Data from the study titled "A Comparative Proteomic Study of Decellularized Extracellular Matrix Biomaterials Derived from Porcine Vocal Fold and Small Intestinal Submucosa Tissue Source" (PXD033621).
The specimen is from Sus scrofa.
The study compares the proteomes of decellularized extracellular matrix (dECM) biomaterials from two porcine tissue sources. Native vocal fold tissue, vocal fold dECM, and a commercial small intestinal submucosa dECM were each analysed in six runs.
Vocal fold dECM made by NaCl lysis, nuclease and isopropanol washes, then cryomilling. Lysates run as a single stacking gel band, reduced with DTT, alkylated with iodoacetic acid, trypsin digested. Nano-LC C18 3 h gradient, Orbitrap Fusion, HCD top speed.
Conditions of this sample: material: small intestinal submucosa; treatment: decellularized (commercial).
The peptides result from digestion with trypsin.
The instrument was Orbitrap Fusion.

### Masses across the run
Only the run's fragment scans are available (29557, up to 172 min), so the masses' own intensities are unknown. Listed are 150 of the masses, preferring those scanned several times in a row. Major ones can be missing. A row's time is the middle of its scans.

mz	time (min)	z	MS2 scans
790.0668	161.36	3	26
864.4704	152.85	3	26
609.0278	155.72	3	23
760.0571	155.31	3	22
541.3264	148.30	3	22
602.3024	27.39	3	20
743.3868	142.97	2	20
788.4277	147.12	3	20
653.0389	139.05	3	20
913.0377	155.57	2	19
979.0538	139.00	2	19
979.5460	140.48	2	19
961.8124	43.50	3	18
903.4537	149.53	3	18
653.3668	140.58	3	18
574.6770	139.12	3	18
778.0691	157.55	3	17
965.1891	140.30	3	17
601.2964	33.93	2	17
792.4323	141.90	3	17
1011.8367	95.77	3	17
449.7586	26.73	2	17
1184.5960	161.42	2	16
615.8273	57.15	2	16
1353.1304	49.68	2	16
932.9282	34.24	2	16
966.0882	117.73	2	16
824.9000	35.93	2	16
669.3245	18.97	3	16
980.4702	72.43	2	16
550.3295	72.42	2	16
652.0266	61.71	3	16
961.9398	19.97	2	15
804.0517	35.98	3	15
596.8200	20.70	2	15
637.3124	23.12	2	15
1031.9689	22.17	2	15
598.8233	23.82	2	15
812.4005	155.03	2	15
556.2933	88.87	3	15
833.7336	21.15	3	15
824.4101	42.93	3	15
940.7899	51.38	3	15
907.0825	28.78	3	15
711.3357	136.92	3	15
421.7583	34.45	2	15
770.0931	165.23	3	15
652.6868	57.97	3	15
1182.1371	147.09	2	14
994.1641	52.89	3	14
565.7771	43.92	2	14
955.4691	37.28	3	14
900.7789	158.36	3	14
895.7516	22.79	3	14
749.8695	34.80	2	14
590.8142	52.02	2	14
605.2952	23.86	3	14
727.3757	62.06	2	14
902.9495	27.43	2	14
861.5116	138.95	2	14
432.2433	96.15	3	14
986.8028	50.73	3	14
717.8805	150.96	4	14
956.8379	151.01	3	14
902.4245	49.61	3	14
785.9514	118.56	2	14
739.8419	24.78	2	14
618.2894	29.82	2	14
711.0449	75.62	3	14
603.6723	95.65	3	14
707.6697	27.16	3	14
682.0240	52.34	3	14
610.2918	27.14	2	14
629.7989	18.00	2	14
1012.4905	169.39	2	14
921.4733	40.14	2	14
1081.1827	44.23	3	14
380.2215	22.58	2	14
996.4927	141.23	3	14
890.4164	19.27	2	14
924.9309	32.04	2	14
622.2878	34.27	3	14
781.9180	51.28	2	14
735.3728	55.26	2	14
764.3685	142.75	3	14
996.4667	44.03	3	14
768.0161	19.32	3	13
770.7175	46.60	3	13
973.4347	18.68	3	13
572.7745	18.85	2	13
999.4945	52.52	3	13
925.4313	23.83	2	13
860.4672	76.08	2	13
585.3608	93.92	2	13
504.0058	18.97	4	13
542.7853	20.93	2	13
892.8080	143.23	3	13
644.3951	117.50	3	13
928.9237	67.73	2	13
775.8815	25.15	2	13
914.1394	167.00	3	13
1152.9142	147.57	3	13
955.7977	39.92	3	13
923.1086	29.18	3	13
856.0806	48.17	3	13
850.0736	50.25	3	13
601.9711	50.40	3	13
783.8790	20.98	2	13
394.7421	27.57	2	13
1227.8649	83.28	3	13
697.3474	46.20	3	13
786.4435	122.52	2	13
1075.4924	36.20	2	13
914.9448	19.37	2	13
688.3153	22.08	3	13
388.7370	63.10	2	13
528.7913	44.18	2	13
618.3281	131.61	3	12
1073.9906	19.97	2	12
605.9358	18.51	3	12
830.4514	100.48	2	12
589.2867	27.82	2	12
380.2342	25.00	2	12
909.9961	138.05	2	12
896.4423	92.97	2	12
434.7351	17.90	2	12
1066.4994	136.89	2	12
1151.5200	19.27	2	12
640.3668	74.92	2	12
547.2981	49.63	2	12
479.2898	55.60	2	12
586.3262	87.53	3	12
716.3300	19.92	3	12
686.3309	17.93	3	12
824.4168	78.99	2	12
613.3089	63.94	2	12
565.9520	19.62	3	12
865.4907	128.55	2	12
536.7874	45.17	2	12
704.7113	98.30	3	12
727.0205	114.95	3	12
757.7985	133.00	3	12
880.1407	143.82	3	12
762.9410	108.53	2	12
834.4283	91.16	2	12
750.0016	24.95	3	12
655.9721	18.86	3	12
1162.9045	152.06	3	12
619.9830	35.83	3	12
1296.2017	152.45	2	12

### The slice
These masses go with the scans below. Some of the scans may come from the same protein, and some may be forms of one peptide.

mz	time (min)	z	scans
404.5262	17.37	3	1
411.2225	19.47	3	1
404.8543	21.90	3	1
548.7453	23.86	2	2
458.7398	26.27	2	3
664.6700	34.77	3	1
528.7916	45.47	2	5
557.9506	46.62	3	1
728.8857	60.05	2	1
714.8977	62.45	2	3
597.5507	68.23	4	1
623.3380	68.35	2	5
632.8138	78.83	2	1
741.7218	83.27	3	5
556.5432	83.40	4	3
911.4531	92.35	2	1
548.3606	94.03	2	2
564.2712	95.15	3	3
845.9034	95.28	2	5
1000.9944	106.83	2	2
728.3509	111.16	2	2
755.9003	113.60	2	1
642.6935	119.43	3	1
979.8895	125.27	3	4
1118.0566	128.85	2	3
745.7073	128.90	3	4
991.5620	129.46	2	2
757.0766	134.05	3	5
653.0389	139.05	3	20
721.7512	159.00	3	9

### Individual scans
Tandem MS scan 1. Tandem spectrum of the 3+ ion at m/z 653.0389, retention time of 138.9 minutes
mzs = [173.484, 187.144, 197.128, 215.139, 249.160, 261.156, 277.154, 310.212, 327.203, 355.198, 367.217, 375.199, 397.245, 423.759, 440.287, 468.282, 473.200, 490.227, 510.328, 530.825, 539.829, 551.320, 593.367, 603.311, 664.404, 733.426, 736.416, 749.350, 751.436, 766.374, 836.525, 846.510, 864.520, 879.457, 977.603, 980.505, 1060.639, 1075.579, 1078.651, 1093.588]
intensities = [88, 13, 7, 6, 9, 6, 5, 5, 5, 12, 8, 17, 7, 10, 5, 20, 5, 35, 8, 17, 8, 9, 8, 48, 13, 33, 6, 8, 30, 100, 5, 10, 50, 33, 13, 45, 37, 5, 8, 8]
Ion assignments:
y_2: 261.156
y_3: 375.199
y_4: 490.227
y_5: 603.311
y_6: 766.374
y_7: 879.457
y_8: 980.505
y_9: 1093.588
b_4: 355.198
b_5: 468.282
b_7: 664.404
b_8: 751.436
b_9: 864.520
b_10: 977.603
b_11: 1078.651
y_4-NH3: 473.200
y_6-NH3: 749.350
y_9-H2O: 1075.579
y_13-H2O++: 736.416
b_8-H2O: 733.426
b_9-H2O: 846.510
b_11-H2O: 1060.639
a_4: 327.203
a_5: 440.287
a_9: 836.525
LT-CO internal: 187.144
PV internal: 197.128
LT internal: 215.139
LY-CO internal: 249.160
LY internal: 277.154
LPV internal: 310.212
LPVS internal: 397.245
PVSLL internal: 510.328
PSGLPV internal: 551.320
What it could be:
  LPSGLPVSLLTLYLDNNK 99%

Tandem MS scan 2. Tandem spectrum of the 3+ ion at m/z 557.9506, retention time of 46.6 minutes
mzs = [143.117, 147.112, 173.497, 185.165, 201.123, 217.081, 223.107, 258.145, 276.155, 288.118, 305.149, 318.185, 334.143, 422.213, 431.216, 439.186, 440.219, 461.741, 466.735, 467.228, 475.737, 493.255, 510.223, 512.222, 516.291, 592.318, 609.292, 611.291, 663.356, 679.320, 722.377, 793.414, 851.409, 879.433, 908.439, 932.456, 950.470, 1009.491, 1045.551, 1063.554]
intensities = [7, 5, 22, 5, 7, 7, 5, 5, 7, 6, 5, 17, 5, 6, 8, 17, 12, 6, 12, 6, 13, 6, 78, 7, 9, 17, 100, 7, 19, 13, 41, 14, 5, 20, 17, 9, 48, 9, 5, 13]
Ion assignments:
y_1: 147.112
y_2: 276.155
y_3: 439.186
y_4: 510.223
y_5: 609.292
y_5++: 305.149
y_6: 722.377
y_7: 793.414
y_8: 908.439
y_9: 1009.491
b_5: 493.255
b_6: 592.318
b_7: 663.356
b_9: 879.433
b_9++: 440.219
b_10: 950.470
b_10++: 475.737
b_11: 1063.554
y_2-H2O: 258.145
b_9-H2O++: 431.216
b_10-H2O: 932.456
b_10-H2O++: 466.735
b_10-NH3++: 467.228
b_11-H2O: 1045.551
a_2: 143.117
TD internal: 217.081
ATD internal: 288.118
VAM(+31.99) internal: 334.143
GHQV internal: 422.213
What it could be:
  GLGHQVATDALVAM(+31.99)EK 90%

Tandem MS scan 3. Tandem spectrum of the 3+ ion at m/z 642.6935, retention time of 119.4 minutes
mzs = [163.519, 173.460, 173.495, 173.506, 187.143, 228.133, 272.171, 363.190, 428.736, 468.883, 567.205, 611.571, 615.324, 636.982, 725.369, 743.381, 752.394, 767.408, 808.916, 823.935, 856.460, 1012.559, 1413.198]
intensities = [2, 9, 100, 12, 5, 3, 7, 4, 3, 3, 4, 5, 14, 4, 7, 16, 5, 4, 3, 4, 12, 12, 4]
Ion assignments:
y_2: 272.171
y_5: 615.324
y_6: 743.381
y_7: 856.460
y_7++: 428.736
y_9: 1012.559
y_6-H2O: 725.369
y_6-H2O++: 363.190
a_2: 187.143
What it could be:
  LTTDLSAVLGVLQSQQPR 90%

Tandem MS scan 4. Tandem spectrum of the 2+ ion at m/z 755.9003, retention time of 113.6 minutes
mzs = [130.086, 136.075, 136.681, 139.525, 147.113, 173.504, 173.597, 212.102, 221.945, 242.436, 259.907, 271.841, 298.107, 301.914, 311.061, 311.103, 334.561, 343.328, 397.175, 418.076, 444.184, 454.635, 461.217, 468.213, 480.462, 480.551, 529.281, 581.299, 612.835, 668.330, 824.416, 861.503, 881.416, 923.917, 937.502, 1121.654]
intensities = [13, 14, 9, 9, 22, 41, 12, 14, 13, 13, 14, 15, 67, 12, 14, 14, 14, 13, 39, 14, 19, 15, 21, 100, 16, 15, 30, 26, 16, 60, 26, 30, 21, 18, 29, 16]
Ion assignments:
y_1: 147.113
y_2: 298.107
y_3: 397.175
y_4: 468.213
y_5: 581.299
y_6: 668.330
y_8: 824.416
y_9: 937.502
b_5: 461.217
y_1-NH3: 130.086
b_5-NH3: 444.184
What it could be:
  FGANAILGVSLAVC(+47.98)K 80%
  another sequence or form 20%

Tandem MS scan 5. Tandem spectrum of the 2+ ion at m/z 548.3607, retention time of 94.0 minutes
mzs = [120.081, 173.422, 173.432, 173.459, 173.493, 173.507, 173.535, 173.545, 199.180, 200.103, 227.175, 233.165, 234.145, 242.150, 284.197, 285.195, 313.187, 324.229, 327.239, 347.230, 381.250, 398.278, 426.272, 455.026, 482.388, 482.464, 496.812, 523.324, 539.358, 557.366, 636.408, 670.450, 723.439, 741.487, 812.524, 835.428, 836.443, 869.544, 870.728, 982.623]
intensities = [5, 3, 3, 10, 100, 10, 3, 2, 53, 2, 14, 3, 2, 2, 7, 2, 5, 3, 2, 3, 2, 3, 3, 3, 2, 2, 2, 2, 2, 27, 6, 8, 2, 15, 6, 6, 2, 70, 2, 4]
Ion assignments:
y_2: 234.145
y_3: 347.230
y_5: 557.366
y_6: 670.450
y_7: 741.487
y_8: 812.524
y_9: 869.544
y_10: 982.623
b_2: 227.175
b_3: 284.197
b_5: 426.272
b_6: 539.358
b_7: 636.408
a_2: 199.180
a_5: 398.278
GAA internal: 200.103
LGA internal: 242.150
LGAA internal: 313.187
LPL internal: 324.229
What it could be:
  LLGAALPLLSK 99%

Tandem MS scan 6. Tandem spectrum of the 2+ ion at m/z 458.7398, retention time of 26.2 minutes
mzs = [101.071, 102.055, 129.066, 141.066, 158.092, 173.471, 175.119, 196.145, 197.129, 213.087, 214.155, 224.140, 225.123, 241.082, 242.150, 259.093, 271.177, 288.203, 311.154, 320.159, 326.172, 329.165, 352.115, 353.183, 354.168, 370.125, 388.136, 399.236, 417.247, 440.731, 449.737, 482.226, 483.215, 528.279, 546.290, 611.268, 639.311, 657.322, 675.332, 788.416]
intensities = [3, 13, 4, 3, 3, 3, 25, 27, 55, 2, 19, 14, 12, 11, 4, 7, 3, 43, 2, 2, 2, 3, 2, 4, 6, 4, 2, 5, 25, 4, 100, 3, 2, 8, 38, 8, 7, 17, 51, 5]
Ion assignments:
y_1: 175.119
y_2: 288.203
y_3: 417.247
y_4: 546.290
y_5: 675.332
y_6: 788.416
b_2: 242.150
y_1-NH3: 158.092
y_2-NH3: 271.177
y_3-H2O: 399.236
y_4-H2O: 528.279
y_5-H2O: 657.322
y_5-H2O++: 329.165
b_2-H2O: 224.140
b_2-NH3: 225.123
b_3-H2O: 353.183
b_3-NH3: 354.168
b_4-H2O: 482.226
b_5-H2O: 611.268
a_1: 101.071
a_2: 214.155
precursor-H2O++: 449.737
EE-H2O internal: 241.082
EE internal: 259.093
EEE-H2O internal: 370.125
EEE internal: 388.136
imm(E): 102.055
What it could be:
  QLEEELR 85%
  another sequence or form 15%

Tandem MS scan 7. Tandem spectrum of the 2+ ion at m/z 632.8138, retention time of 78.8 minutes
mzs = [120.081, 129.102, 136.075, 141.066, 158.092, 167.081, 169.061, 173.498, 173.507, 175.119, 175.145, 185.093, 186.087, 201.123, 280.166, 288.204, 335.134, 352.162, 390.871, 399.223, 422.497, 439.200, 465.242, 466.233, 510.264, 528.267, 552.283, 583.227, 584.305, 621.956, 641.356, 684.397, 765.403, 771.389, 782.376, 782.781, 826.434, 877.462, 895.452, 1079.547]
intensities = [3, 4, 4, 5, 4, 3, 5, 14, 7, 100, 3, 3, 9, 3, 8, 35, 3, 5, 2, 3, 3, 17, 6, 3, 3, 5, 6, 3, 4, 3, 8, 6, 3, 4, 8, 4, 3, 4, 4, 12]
Ion assignments:
y_1: 175.119
y_2: 288.204
y_3: 439.200
y_4: 552.283
y_6: 782.376
y_7: 895.452
y_9: 1079.547
b_2: 186.087
b_6: 584.305
b_8: 826.434
b_2-NH3: 169.061
b_4-H2O: 352.162
b_5-H2O: 465.242
b_5-NH3: 466.233
a_2: 158.092
PS-H2O internal: 167.081
PS internal: 185.093
SL internal: 201.123
PSLT internal: 399.223
PSLTE internal: 528.267
PSLTEL internal: 641.356
What it could be:
  ANPSLTELC(+47.98)LR 90%

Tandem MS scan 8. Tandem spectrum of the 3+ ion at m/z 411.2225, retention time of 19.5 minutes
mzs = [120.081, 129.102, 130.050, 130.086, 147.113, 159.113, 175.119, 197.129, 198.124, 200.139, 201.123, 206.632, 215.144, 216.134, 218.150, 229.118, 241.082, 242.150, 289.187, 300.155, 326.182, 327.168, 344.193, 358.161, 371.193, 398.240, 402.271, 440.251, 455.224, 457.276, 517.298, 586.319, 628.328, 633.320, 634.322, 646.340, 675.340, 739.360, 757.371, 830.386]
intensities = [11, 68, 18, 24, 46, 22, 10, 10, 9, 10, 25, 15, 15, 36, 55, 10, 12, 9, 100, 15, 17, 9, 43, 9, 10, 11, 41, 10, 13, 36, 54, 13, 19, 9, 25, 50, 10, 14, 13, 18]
Ion assignments:
y_1: 147.113
y_2: 218.150
y_3: 289.187
y_4: 402.271
y_5: 517.298
y_6: 646.340
b_2: 216.134
b_3: 344.193
b_4: 457.276
b_5: 586.319
b_7: 830.386
y_1-H2O: 129.102
y_1-NH3: 130.086
y_2-H2O: 200.139
y_2-NH3: 201.123
y_6-H2O: 628.328
y_7-H2O: 757.371
b_2-H2O: 198.124
b_3-H2O: 326.182
b_3-NH3: 327.168
b_4-NH3: 440.251
DI internal: 229.118
QL internal: 242.150
DIA internal: 300.155
EDI internal: 358.161
QLE internal: 371.193
What it could be:
  SKQLEEDIAAK 99%

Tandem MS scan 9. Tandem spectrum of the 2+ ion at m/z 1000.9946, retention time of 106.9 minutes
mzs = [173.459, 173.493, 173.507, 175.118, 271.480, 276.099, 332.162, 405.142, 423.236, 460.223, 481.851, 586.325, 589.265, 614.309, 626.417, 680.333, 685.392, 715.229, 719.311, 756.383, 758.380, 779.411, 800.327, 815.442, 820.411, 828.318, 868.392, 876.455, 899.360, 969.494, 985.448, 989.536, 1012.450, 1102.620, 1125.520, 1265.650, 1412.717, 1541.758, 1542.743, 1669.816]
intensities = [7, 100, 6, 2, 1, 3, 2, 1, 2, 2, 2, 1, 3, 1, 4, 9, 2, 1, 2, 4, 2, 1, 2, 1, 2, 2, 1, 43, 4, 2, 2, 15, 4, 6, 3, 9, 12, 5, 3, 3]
Ion assignments:
y_1: 175.118
y_3: 423.236
y_6: 680.333
y_7: 779.411
y_8: 876.455
y_9: 989.536
y_10: 1102.620
y_11: 1265.650
y_12: 1412.717
y_13: 1541.758
y_14: 1669.816
b_3: 332.162
b_4: 460.223
b_5: 589.265
b_7: 899.360
b_8: 1012.450
b_9: 1125.520
b_6-NH3: 719.311
M(+15.99)Q internal: 276.099
M(+15.99)QE internal: 405.142
What it could be:
  LAM(+15.99)QEFM(+31.99)ILPVGAETFR 90%

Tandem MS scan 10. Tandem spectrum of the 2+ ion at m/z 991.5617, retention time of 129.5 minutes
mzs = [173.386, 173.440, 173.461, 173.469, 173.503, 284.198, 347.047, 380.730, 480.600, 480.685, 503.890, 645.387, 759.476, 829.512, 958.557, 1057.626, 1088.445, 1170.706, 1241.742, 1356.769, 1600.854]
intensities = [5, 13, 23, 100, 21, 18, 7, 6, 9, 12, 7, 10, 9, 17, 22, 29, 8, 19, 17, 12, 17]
Ion assignments:
y_6: 645.387
y_8: 829.512
y_9: 958.557
y_10: 1057.626
y_11: 1170.706
y_12: 1241.742
y_13: 1356.769
b_3: 284.198
What it could be:
  GLLVDQDALVEALQTGVIK 90%

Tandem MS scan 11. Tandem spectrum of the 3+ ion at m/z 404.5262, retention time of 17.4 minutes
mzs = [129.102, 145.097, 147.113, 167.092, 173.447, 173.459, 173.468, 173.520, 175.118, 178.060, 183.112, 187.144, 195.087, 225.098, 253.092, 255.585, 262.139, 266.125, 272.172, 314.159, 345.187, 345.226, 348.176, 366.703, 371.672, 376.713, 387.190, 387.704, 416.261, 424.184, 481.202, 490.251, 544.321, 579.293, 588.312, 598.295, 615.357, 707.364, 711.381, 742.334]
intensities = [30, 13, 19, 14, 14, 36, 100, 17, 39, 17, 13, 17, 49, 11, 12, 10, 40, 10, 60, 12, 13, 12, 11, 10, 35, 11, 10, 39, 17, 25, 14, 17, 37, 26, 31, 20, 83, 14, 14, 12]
Ion assignments:
y_1: 147.113
y_2: 262.139
y_4: 490.251
y_5++: 314.159
y_6: 742.334
y_6++: 371.672
y_1-H2O: 129.102
What it could be:
  NNQIDHIDDK 90%

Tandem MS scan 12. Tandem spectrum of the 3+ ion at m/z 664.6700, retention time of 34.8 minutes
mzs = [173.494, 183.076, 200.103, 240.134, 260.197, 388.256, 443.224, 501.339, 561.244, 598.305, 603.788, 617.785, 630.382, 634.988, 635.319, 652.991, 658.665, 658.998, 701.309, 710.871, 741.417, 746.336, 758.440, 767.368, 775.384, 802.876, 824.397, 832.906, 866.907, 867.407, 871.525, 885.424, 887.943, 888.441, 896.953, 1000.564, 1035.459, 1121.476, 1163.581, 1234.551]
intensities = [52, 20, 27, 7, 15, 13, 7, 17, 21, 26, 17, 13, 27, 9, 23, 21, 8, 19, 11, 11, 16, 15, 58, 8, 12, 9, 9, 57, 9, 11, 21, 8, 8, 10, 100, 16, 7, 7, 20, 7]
Ion assignments:
y_2: 260.197
y_3: 388.256
y_4: 501.339
y_5: 630.382
y_6: 758.440
y_7: 871.525
y_8: 1000.564
y_11++: 710.871
y_13++: 832.906
y_14++: 896.953
y_14+++: 598.305
b_2: 200.103
b_4: 443.224
b_6: 701.309
b_9: 1121.476
b_9++: 561.244
b_10: 1234.551
b_10++: 617.785
b_12++: 746.336
b_13++: 802.876
b_14++: 866.907
y_6-NH3: 741.417
y_13-NH3++: 824.397
y_14-H2O++: 887.943
y_14-NH3++: 888.441
b_2-NH3: 183.076
precursor-H2O+++: 658.665
precursor-NH3+++: 658.998
b_14++ isotope: 867.407
What it could be:
  AQKDEEKM(+31.99)EIQEIQLK 90%

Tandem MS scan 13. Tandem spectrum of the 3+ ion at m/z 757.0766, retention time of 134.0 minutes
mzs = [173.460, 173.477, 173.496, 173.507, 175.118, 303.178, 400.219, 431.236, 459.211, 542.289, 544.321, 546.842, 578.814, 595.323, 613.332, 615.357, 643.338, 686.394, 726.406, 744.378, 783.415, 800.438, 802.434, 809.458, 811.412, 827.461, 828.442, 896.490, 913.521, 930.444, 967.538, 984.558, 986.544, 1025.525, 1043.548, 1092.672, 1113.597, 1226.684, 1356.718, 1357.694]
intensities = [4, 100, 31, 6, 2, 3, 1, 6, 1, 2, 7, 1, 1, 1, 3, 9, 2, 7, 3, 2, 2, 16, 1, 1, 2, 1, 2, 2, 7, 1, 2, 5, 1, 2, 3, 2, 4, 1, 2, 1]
Ion assignments:
y_1: 175.118
y_2: 303.178
y_3: 431.236
y_4: 544.321
y_5: 615.357
y_6: 686.394
y_7: 800.438
y_8: 913.521
y_9: 984.558
y_10: 1113.597
y_11: 1226.684
b_4: 400.219
b_6: 542.289
b_7: 613.332
b_9: 827.461
y_7-NH3: 783.415
y_9-NH3: 967.538
b_7-H2O: 595.323
b_9-H2O: 809.458
b_10-H2O: 896.490
b_11-H2O: 1025.525
SELE internal: 459.211
What it could be:
  LSAQAAALTSELEALNAALQQR 99%

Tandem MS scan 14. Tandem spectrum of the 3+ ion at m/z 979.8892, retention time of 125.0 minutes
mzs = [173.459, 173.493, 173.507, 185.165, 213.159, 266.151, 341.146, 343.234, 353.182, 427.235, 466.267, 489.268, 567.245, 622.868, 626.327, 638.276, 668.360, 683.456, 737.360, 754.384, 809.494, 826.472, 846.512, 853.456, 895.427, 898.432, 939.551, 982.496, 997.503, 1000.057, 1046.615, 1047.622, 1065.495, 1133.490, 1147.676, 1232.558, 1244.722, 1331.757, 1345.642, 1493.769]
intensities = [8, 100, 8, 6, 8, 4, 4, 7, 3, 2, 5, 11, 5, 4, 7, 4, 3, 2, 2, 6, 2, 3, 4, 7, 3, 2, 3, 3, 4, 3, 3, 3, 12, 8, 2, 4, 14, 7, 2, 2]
Ion assignments:
y_3: 343.234
y_6: 683.456
y_7: 846.512
y_9: 1046.615
y_10: 1147.676
y_11: 1244.722
y_11++: 622.868
y_12: 1331.757
y_18++: 1000.057
b_8: 826.472
b_9: 939.551
y_9 isotope: 1047.622
What it could be:
  AVDQSVLLLKPEAELSPTTVYNLLPVK 90%

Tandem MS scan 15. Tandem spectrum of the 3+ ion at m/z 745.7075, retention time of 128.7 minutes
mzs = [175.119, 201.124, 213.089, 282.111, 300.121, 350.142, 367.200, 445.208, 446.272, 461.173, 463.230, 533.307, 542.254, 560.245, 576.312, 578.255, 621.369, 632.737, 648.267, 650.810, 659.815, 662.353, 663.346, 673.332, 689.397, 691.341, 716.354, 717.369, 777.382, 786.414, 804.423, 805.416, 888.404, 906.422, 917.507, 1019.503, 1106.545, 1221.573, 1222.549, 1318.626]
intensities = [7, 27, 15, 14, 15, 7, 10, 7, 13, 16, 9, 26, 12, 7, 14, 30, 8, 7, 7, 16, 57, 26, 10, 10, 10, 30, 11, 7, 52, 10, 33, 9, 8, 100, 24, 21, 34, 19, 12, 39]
Ion assignments:
y_1: 175.119
y_4: 446.272
y_5: 533.307
y_6: 662.353
y_7: 777.382
y_8: 906.422
y_9: 1019.503
y_10: 1106.545
y_11: 1221.573
y_12: 1318.626
y_12++: 659.815
y_13++: 716.354
b_5: 578.255
b_6: 691.341
b_7: 804.423
b_8: 917.507
y_8-H2O: 888.404
y_8-NH3++: 445.208
y_12-H2O++: 650.810
b_4-H2O: 461.173
b_5-H2O: 560.245
b_6-H2O: 673.332
b_7-H2O: 786.414
a_2: 201.124
a_6: 663.346
PD internal: 213.089
PDS-H2O internal: 282.111
PDS internal: 300.121
SM(+31.99)V internal: 350.142
PDSIE internal: 542.254
What it could be:
  DLSM(+31.99)VILLPDSIEDESTGLR 85%
  another sequence or form 15%

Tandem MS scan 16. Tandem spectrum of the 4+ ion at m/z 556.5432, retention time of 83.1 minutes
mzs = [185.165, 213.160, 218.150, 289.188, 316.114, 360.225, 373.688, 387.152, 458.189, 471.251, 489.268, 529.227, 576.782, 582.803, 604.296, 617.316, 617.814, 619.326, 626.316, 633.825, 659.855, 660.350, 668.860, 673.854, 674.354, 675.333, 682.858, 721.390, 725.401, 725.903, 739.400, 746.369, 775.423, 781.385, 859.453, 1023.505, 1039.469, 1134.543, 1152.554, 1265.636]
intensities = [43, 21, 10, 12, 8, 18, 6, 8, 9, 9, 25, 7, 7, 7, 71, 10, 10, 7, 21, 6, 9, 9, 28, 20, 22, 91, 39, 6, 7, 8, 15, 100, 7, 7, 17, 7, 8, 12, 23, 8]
Ion assignments:
y_2: 218.150
y_3: 289.188
y_4: 360.225
y_5: 489.268
y_6: 604.296
y_7: 675.333
y_8: 746.369
y_8++: 373.688
y_9: 859.453
b_2: 213.160
b_4: 471.251
b_6: 721.390
b_10++: 582.803
b_11++: 626.316
b_12++: 682.858
b_13++: 739.400
b_11-H2O++: 617.316
b_12-H2O++: 673.854
a_2: 185.165
AED internal: 316.114
AADE internal: 387.152
b_11-H2O++ isotope: 617.814
b_12-H2O++ isotope: 674.354
What it could be:
  VLEELHKAEDSLLAADEAAAK 99%

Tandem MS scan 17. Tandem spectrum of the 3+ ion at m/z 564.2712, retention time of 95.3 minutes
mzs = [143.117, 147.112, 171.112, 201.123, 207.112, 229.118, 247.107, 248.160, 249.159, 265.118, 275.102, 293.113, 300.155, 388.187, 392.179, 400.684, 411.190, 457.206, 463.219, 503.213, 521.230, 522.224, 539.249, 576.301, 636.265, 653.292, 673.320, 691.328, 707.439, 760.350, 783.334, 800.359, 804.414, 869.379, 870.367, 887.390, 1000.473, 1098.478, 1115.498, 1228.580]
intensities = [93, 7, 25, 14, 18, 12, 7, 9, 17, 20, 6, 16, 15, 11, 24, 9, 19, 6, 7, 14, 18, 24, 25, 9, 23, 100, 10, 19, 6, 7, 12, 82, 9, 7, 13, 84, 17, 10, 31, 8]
Ion assignments:
y_1: 147.112
y_2: 248.160
y_3: 411.190
y_4: 539.249
y_5: 653.292
y_6: 800.359
y_6++: 400.684
y_7: 887.390
y_8: 1000.473
y_9: 1115.498
y_10: 1228.580
b_2: 171.112
b_3: 300.155
b_4: 463.219
b_5: 576.301
b_6: 691.328
b_7: 804.414
y_4-NH3: 522.224
y_5-NH3: 636.265
y_6-NH3: 783.334
y_7-H2O: 869.379
y_7-NH3: 870.367
y_9-NH3: 1098.478
b_6-H2O: 673.320
a_2: 143.117
LS internal: 201.123
LD internal: 229.118
EY-CO internal: 265.118
EY-H2O internal: 275.102
EY internal: 293.113
YLD internal: 392.179
What it could be:
  GLEYLDLSFNQM(+31.99)TK 90%

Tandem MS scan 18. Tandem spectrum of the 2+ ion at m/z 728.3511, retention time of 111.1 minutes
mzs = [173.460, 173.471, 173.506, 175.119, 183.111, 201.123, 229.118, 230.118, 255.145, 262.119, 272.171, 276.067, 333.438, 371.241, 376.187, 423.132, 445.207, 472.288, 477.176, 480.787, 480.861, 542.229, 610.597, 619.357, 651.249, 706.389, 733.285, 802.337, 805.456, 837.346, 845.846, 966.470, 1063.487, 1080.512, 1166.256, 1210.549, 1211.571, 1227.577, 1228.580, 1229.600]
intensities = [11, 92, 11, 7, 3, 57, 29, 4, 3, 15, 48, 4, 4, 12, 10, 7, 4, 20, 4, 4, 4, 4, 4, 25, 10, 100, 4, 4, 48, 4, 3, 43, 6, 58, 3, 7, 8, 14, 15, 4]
Ion assignments:
y_1: 175.119
y_2: 272.171
y_3: 371.241
y_4: 472.288
y_5: 619.357
y_6: 706.389
y_7: 805.456
y_8: 966.470
y_9: 1080.512
y_10: 1227.577
b_2: 229.118
b_3: 376.187
b_5: 651.249
b_7: 837.346
y_2-NH3: 255.145
y_9-NH3: 1063.487
y_10-NH3: 1210.549
b_6-NH3: 733.285
a_2: 201.123
FN internal: 262.119
NC(+58.01) internal: 276.067
FNC(+58.01) internal: 423.132
y_10 isotope: 1228.580
What it could be:
  DLFNC(+58.01)VSFTVPR 99%

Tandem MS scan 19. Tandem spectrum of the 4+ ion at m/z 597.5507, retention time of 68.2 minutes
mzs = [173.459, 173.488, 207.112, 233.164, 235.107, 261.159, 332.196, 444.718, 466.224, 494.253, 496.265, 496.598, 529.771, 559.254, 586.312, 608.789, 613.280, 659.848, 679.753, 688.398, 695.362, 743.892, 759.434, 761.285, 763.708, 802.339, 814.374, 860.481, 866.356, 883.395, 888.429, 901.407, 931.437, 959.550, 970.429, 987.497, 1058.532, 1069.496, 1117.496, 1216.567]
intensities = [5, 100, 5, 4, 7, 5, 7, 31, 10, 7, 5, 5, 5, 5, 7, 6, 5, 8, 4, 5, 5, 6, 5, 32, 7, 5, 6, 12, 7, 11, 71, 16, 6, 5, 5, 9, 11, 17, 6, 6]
Ion assignments:
y_7: 888.429
y_7++: 444.718
y_8: 987.497
y_8++: 494.253
y_9: 1058.532
y_9++: 529.771
y_10++: 586.312
y_11++: 659.848
y_12++: 695.362
y_13++: 743.892
y_13+++: 496.265
b_7: 814.374
b_8: 901.407
b_10: 1069.496
b_11: 1216.567
b_11++: 608.789
b_8-H2O: 883.395
FL-CO internal: 233.164
FL internal: 261.159
AFL internal: 332.196
PEEKE internal: 613.280
y_13+++ isotope: 496.598
What it could be:
  VSVHLM(+31.99)DSPAFLAVPEEKEEK 35%
  another sequence or form 65%

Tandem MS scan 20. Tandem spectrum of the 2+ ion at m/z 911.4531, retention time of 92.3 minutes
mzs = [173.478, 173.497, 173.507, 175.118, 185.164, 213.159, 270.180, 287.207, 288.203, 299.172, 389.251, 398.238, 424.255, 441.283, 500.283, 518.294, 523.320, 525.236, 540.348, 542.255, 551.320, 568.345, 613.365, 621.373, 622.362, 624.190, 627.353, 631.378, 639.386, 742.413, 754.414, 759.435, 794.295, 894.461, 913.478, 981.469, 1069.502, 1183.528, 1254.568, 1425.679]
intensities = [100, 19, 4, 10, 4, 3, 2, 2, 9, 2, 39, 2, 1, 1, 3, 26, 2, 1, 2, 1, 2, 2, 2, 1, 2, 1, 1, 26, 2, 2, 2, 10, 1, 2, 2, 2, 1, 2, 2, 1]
Ion assignments:
y_1: 175.118
y_2: 288.203
y_3: 389.251
y_4: 518.294
y_5: 631.378
y_6: 759.435
y_8: 981.469
y_10: 1183.528
y_11: 1254.568
b_2: 213.159
b_3: 270.180
b_4: 398.238
b_6: 568.345
b_7: 639.386
b_8: 754.414
y_4-H2O: 500.283
y_5-H2O: 613.365
y_6-NH3: 742.413
b_6-NH3: 551.320
b_7-H2O: 621.373
b_7-NH3: 622.362
b_10-H2O: 894.461
a_2: 185.164
a_6: 540.348
LGQ internal: 299.172
What it could be:
  VLGQGLADSAC(+47.98)QLETLR 90%

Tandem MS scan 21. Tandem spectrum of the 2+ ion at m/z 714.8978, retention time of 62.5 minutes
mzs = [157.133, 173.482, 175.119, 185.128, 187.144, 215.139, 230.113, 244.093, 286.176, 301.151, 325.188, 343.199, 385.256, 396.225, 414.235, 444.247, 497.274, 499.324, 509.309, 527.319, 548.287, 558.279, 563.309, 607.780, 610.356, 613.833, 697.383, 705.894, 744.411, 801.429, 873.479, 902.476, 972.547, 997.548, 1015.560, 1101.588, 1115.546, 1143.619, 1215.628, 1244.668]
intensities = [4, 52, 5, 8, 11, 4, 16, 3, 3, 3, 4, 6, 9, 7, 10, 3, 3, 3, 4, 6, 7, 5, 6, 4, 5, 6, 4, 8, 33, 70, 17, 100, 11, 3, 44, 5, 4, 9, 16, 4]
Ion assignments:
y_1: 175.119
y_3: 385.256
y_4: 548.287
y_6: 744.411
y_7: 801.429
y_8: 902.476
y_9: 1015.560
y_10: 1143.619
y_11: 1244.668
b_2: 185.128
b_3: 286.176
b_4: 414.235
b_5: 527.319
y_9-H2O: 997.548
y_10-H2O++: 563.309
y_11-H2O++: 613.833
b_4-H2O: 396.225
b_5-H2O: 509.309
b_6-H2O: 610.356
a_2: 157.133
a_5: 499.324
precursor-H2O++: 705.894
LT-CO internal: 187.144
LT internal: 215.139
TQ internal: 230.113
ATQ internal: 301.151
TQL-H2O internal: 325.188
TQL internal: 343.199
TQLT internal: 444.247
What it could be:
  LATQLTGPVM(+31.99)PIR 90%

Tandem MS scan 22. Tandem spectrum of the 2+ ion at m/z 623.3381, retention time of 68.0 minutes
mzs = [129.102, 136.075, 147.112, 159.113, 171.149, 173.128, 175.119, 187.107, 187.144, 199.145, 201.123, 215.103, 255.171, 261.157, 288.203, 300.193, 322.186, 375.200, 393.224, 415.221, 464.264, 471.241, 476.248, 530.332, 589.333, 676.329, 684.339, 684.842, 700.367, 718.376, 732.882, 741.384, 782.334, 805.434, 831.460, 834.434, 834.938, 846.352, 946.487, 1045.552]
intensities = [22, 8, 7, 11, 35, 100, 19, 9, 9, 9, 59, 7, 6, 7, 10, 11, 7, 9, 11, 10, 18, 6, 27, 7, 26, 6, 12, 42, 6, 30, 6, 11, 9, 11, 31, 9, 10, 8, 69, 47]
Ion assignments:
y_1: 147.112
y_2: 261.157
y_3: 375.200
y_4: 476.248
y_5: 589.333
y_6: 718.376
y_7: 831.460
y_8: 946.487
y_9: 1045.552
b_2: 201.123
b_3: 300.193
b_4: 415.221
y_1-H2O: 129.102
y_6-H2O: 700.367
a_2: 173.128
VD-CO internal: 187.107
VD internal: 215.103
What it could be:
  SLVDLQ(+0.98)LTNNK 99%

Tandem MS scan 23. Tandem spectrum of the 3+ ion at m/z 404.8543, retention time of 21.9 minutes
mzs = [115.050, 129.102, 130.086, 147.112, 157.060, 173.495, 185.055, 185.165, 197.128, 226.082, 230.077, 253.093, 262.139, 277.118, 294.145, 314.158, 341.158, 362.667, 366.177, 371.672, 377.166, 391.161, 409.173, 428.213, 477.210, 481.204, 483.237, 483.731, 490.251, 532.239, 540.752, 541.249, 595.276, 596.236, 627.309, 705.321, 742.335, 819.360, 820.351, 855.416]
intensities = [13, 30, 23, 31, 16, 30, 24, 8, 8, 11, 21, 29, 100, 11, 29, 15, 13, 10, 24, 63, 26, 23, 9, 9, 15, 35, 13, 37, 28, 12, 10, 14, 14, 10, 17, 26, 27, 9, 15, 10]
Against scan 11, the neutral mass is about 0.98 Da heavier. Shared peaks include scan 11's y_1, y_2, y_4, y_5++, y_6 and y_6++.
Ion assignments:
y_1: 147.112
y_2: 262.139
y_3: 377.166
y_4: 490.251
y_5: 627.309
y_5++: 314.158
y_6: 742.335
y_6++: 371.672
y_7: 855.416
y_7++: 428.213
b_2: 230.077
y_1-H2O: 129.102
y_1-NH3: 130.086
y_6-H2O++: 362.667
y_8-H2O++: 483.237
y_8-NH3++: 483.731
y_9-H2O++: 540.752
b_7-NH3: 819.360
DH internal: 253.093
IDH internal: 366.177
DHID internal: 481.204
What it could be:
  NN(+0.98)QIDHIDDK 60%
  N(+0.98)NQIDHIDDK 40%

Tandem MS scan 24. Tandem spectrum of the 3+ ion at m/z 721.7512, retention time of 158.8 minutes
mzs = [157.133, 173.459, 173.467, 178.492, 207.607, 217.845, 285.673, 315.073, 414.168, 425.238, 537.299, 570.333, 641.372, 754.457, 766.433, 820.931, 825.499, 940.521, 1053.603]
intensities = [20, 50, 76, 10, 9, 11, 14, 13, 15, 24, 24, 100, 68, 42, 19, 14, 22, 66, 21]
Ion assignments:
y_5: 570.333
y_5++: 285.673
y_6: 641.372
y_7: 754.457
y_8: 825.499
y_9: 940.521
y_10: 1053.603
a_2: 157.133
PVLD internal: 425.238
What it could be:
  AISTSLPVLDLIDAIAPNAIR 90%

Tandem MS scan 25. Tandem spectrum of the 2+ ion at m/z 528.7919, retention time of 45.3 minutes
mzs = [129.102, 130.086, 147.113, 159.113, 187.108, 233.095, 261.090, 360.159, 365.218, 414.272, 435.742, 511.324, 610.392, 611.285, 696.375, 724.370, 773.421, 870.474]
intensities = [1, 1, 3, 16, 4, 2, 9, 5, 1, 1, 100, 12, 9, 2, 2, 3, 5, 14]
Ion assignments:
y_1: 147.113
y_4: 414.272
y_5: 511.324
y_6: 610.392
y_7: 773.421
y_8: 870.474
y_8++: 435.742
b_2: 187.108
y_1-H2O: 129.102
y_1-NH3: 130.086
a_2: 159.113
PM(+31.99)-CO internal: 233.095
PM(+31.99) internal: 261.090
VPM(+31.99) internal: 360.159
PPGI internal: 365.218
PM(+31.99)VPPG internal: 611.285
What it could be:
  SVPM(+31.99)VPPGIK 90%

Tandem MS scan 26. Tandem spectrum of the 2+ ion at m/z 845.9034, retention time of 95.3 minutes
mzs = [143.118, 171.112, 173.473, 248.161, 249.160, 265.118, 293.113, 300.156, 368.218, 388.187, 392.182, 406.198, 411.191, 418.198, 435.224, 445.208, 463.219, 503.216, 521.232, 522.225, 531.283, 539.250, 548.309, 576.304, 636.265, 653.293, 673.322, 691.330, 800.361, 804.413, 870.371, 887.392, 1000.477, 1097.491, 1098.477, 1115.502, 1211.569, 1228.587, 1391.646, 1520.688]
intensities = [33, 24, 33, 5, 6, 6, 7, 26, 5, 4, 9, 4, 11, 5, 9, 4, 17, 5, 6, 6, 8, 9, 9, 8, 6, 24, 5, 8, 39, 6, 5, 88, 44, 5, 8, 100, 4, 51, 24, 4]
Same neutral mass as scan 17, in a different charge state and at about the same time. Shared peaks include that scan's y_3, y_4, y_5, y_6, y_7, y_8, y_9 and y_10.
Ion assignments:
y_2: 248.161
y_3: 411.191
y_4: 539.250
y_5: 653.293
y_6: 800.361
y_7: 887.392
y_8: 1000.477
y_9: 1115.502
y_10: 1228.587
y_11: 1391.646
y_12: 1520.688
b_2: 171.112
b_3: 300.156
b_4: 463.219
b_5: 576.304
b_6: 691.330
b_7: 804.413
y_4-NH3: 522.225
y_5-NH3: 636.265
y_7-NH3: 870.371
y_9-H2O: 1097.491
y_9-NH3: 1098.477
y_10-NH3: 1211.569
b_4-H2O: 445.208
b_6-H2O: 673.322
a_2: 143.118
a_4: 435.224
a_5: 548.309
EY-CO internal: 265.118
EY internal: 293.113
LEY-H2O internal: 388.187
YLD internal: 392.182
LEY internal: 406.198
What it could be:
  GLEYLDLSFNQM(+31.99)TK 90%

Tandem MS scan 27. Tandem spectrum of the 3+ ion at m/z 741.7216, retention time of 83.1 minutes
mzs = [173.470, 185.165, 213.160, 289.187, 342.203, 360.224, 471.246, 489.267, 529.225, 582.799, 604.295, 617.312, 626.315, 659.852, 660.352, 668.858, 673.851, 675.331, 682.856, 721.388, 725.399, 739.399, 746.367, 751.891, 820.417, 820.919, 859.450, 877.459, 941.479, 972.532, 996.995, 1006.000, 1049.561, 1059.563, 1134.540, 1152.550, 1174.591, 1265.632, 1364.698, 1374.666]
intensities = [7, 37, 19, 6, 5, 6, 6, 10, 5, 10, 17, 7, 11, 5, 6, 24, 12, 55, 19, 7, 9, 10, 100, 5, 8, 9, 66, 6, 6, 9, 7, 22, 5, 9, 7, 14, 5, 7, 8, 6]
The same neutral mass as scan 16, in a different charge state and at about the same time. Recurring here: that scan's b_13++, y_3, y_4, y_5, y_6, y_7, y_8 and y_9.
Ion assignments:
y_3: 289.187
y_4: 360.224
y_5: 489.267
y_6: 604.295
y_7: 675.331
y_8: 746.367
y_9: 859.450
y_10: 972.532
y_11: 1059.563
y_12: 1174.591
y_14: 1374.666
y_15++: 751.891
y_16++: 820.417
y_18++: 941.479
y_19++: 1006.000
b_2: 213.160
b_3: 342.203
b_4: 471.246
b_6: 721.388
b_9: 1049.561
b_10++: 582.799
b_11++: 626.315
b_12: 1364.698
b_12++: 682.856
b_13++: 739.399
y_19-H2O++: 996.995
b_11-H2O++: 617.312
b_12-H2O++: 673.851
a_2: 185.165
y_16++ isotope: 820.919
What it could be:
  VLEELHKAEDSLLAADEAAAK 99%

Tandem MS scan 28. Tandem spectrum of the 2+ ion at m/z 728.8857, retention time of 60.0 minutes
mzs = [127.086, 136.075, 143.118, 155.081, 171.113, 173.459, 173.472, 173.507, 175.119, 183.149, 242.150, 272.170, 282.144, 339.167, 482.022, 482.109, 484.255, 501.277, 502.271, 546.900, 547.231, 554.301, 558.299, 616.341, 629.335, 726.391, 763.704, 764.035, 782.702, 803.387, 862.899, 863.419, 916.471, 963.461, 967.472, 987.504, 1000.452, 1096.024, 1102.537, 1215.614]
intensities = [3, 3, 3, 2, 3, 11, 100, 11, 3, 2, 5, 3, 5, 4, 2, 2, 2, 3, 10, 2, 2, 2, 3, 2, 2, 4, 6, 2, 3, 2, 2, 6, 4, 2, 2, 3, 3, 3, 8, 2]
Ion assignments:
y_7: 803.387
y_8: 916.471
y_9: 987.504
y_10: 1102.537
y_11: 1215.614
b_2: 171.113
b_3: 242.150
a_2: 143.118
What it could be:
  VAAIDALNN(+0.98)GELQK 70%
  VAAIDALN(+0.98)NGELQK 15%
  another sequence or form 15%

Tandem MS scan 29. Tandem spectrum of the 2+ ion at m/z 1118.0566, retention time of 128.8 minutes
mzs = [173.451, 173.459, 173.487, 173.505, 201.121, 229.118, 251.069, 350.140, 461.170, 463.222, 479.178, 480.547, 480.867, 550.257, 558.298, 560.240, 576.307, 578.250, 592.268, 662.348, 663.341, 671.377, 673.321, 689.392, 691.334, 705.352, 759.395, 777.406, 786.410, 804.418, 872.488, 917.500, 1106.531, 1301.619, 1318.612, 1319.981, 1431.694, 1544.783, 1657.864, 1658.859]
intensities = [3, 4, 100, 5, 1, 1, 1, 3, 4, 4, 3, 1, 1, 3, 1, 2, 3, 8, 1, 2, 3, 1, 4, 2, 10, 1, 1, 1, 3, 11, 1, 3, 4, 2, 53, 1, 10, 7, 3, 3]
Ion assignments:
y_6: 662.348
y_10: 1106.531
y_12: 1318.612
y_13: 1431.694
y_14: 1544.783
y_15: 1657.864
b_2: 229.118
b_4: 479.178
b_5: 578.250
b_6: 691.334
b_7: 804.418
b_8: 917.500
b_4-H2O: 461.170
b_5-H2O: 560.240
b_6-H2O: 673.321
b_7-H2O: 786.410
a_2: 201.121
a_5: 550.257
a_6: 663.341
SM(+31.99) internal: 251.069
SM(+31.99)V internal: 350.140
LSM(+31.99)V internal: 463.222
y_15 isotope: 1658.859
What it could be:
  DLSM(+31.99)VILLPDSIEDESTGLR 40%
  another sequence or form 60%

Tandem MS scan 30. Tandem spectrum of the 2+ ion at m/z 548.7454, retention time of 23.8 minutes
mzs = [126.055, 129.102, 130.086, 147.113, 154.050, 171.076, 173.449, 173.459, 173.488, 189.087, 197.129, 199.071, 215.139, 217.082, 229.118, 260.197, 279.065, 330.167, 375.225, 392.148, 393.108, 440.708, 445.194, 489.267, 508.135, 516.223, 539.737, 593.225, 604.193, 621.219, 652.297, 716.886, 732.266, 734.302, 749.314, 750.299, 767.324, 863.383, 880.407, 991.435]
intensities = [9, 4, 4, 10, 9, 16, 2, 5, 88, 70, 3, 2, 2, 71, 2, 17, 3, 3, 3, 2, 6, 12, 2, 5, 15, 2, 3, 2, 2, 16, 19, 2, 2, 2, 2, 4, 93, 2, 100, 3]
Ion assignments:
y_1: 147.113
y_2: 260.197
y_3: 375.225
y_4: 489.267
y_5: 652.297
y_6: 767.324
y_7: 880.407
y_7++: 440.708
b_2: 217.082
b_3: 330.167
b_4: 445.194
y_1-H2O: 129.102
y_1-NH3: 130.086
y_6-H2O: 749.314
y_6-NH3: 750.299
y_7-NH3: 863.383
y_8-H2O: 991.435
b_2-H2O: 199.071
a_2: 189.087
precursor-H2O++: 539.737
ID internal: 229.118
DM(+31.99) internal: 279.065
IDM(+31.99) internal: 392.148
DM(+31.99)N internal: 393.108
DM(+31.99)ND internal: 508.135
What it could be:
  SEIDM(+31.99)NDIK 90%

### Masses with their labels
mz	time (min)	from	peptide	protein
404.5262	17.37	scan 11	NNQIDHIDDK	LUM
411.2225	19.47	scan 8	SKQLEEDIAAK	TPM1
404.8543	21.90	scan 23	NN(+0.98)QIDHIDDK (site uncertain)	LUM
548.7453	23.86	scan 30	SEIDM(+31.99)NDIK	ANXA1
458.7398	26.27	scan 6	QLEEELR	-
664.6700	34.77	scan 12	AQKDEEKM(+31.99)EIQEIQLK	TPM1
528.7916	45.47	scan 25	SVPM(+31.99)VPPGIK	LUM
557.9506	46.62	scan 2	GLGHQVATDALVAM(+31.99)EK	RTCB
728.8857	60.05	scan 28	VAAIDALNN(+0.98)GELQK (site uncertain)	ST13 Hsp70 interacting protein (A0A8D0VB36)
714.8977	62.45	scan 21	LATQLTGPVM(+31.99)PIR	60S ribosomal protein L13 (A0A8D0RLQ4)
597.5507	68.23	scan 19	VSVHLM(+31.99)DSPAFLAVPEEKEEK (only a guess)	A2M, if the peptide is right
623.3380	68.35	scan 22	SLVDLQ(+0.98)LTNNK	LUM
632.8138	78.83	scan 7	ANPSLTELC(+47.98)LR	RNH1
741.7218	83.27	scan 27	VLEELHKAEDSLLAADEAAAK	TPM1
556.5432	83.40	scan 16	VLEELHKAEDSLLAADEAAAK	TPM1
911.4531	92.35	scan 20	VLGQGLADSAC(+47.98)QLETLR	RNH1
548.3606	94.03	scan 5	LLGAALPLLSK	MYBBP1A
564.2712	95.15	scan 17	GLEYLDLSFNQM(+31.99)TK	LUM
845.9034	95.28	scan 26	GLEYLDLSFNQM(+31.99)TK	LUM
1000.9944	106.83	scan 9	LAM(+15.99)QEFM(+31.99)ILPVGAETFR	phosphopyruvate hydratase (A0A4X1W2Q8)
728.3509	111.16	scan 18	DLFNC(+58.01)VSFTVPR	A2M
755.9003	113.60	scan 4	FGANAILGVSLAVC(+47.98)K (uncertain)	phosphopyruvate hydratase (A0A4X1W2Q8), if the peptide is right
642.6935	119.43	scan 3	LTTDLSAVLGVLQSQQPR	MYBBP1A
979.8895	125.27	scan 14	AVDQSVLLLKPEAELSPTTVYNLLPVK	A2M
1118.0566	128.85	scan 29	DLSM(+31.99)VILLPDSIEDESTGLR (only a guess)	SERPINB1, if the peptide is right
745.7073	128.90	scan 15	DLSM(+31.99)VILLPDSIEDESTGLR	SERPINB1
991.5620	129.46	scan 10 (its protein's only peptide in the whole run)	GLLVDQDALVEALQTGVIK	Glyoxylate reductase/hydroxypyruvate reductase (A0A8D0IXD5) (rests on one peptide)
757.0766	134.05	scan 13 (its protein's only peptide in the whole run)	LSAQAAALTSELEALNAALQQR	Nuclear mitotic apparatus protein 1 N-terminal hook domain-containing protein (A0A8D1FLA6) (rests on one peptide)
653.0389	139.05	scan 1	LPSGLPVSLLTLYLDNNK	LUM
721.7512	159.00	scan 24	AISTSLPVLDLIDAIAPNAIR	PLS1

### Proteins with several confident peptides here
- Scans 1, 11, 17, 22, 23, 25 and 26: 5 peptides of Lumican (LUM, A0A8D1H059). These scans cover residues 72-81, 87-96, 150-160 and 197-228 of its 350 residues.
- Scans 3 and 5: 2 peptides of MYB binding protein 1a (MYBBP1A, A0A286ZYY8). These scans cover residues 312-322 and 1199-1216 of its 1594 residues.
- Scans 7 and 20: 2 peptides of Ribonuclease inhibitor (RNH1, P10775). These scans cover residues 49-59 and 184-200 of its 456 residues.
- Scans 8, 12, 16 and 27: 3 peptides of Tropomyosin alpha-4 chain (TPM1, A0A4X1TY88). These scans cover residues 36-46, 60-80 and 239-254 of its 389 residues.
- Scans 14 and 18: 2 peptides of Alpha-2-macroglobulin (A2M, A0A8D1JCS4). These scans cover residues 82-93 and 647-673 of its 1526 residues. Scan 19 may belong here too.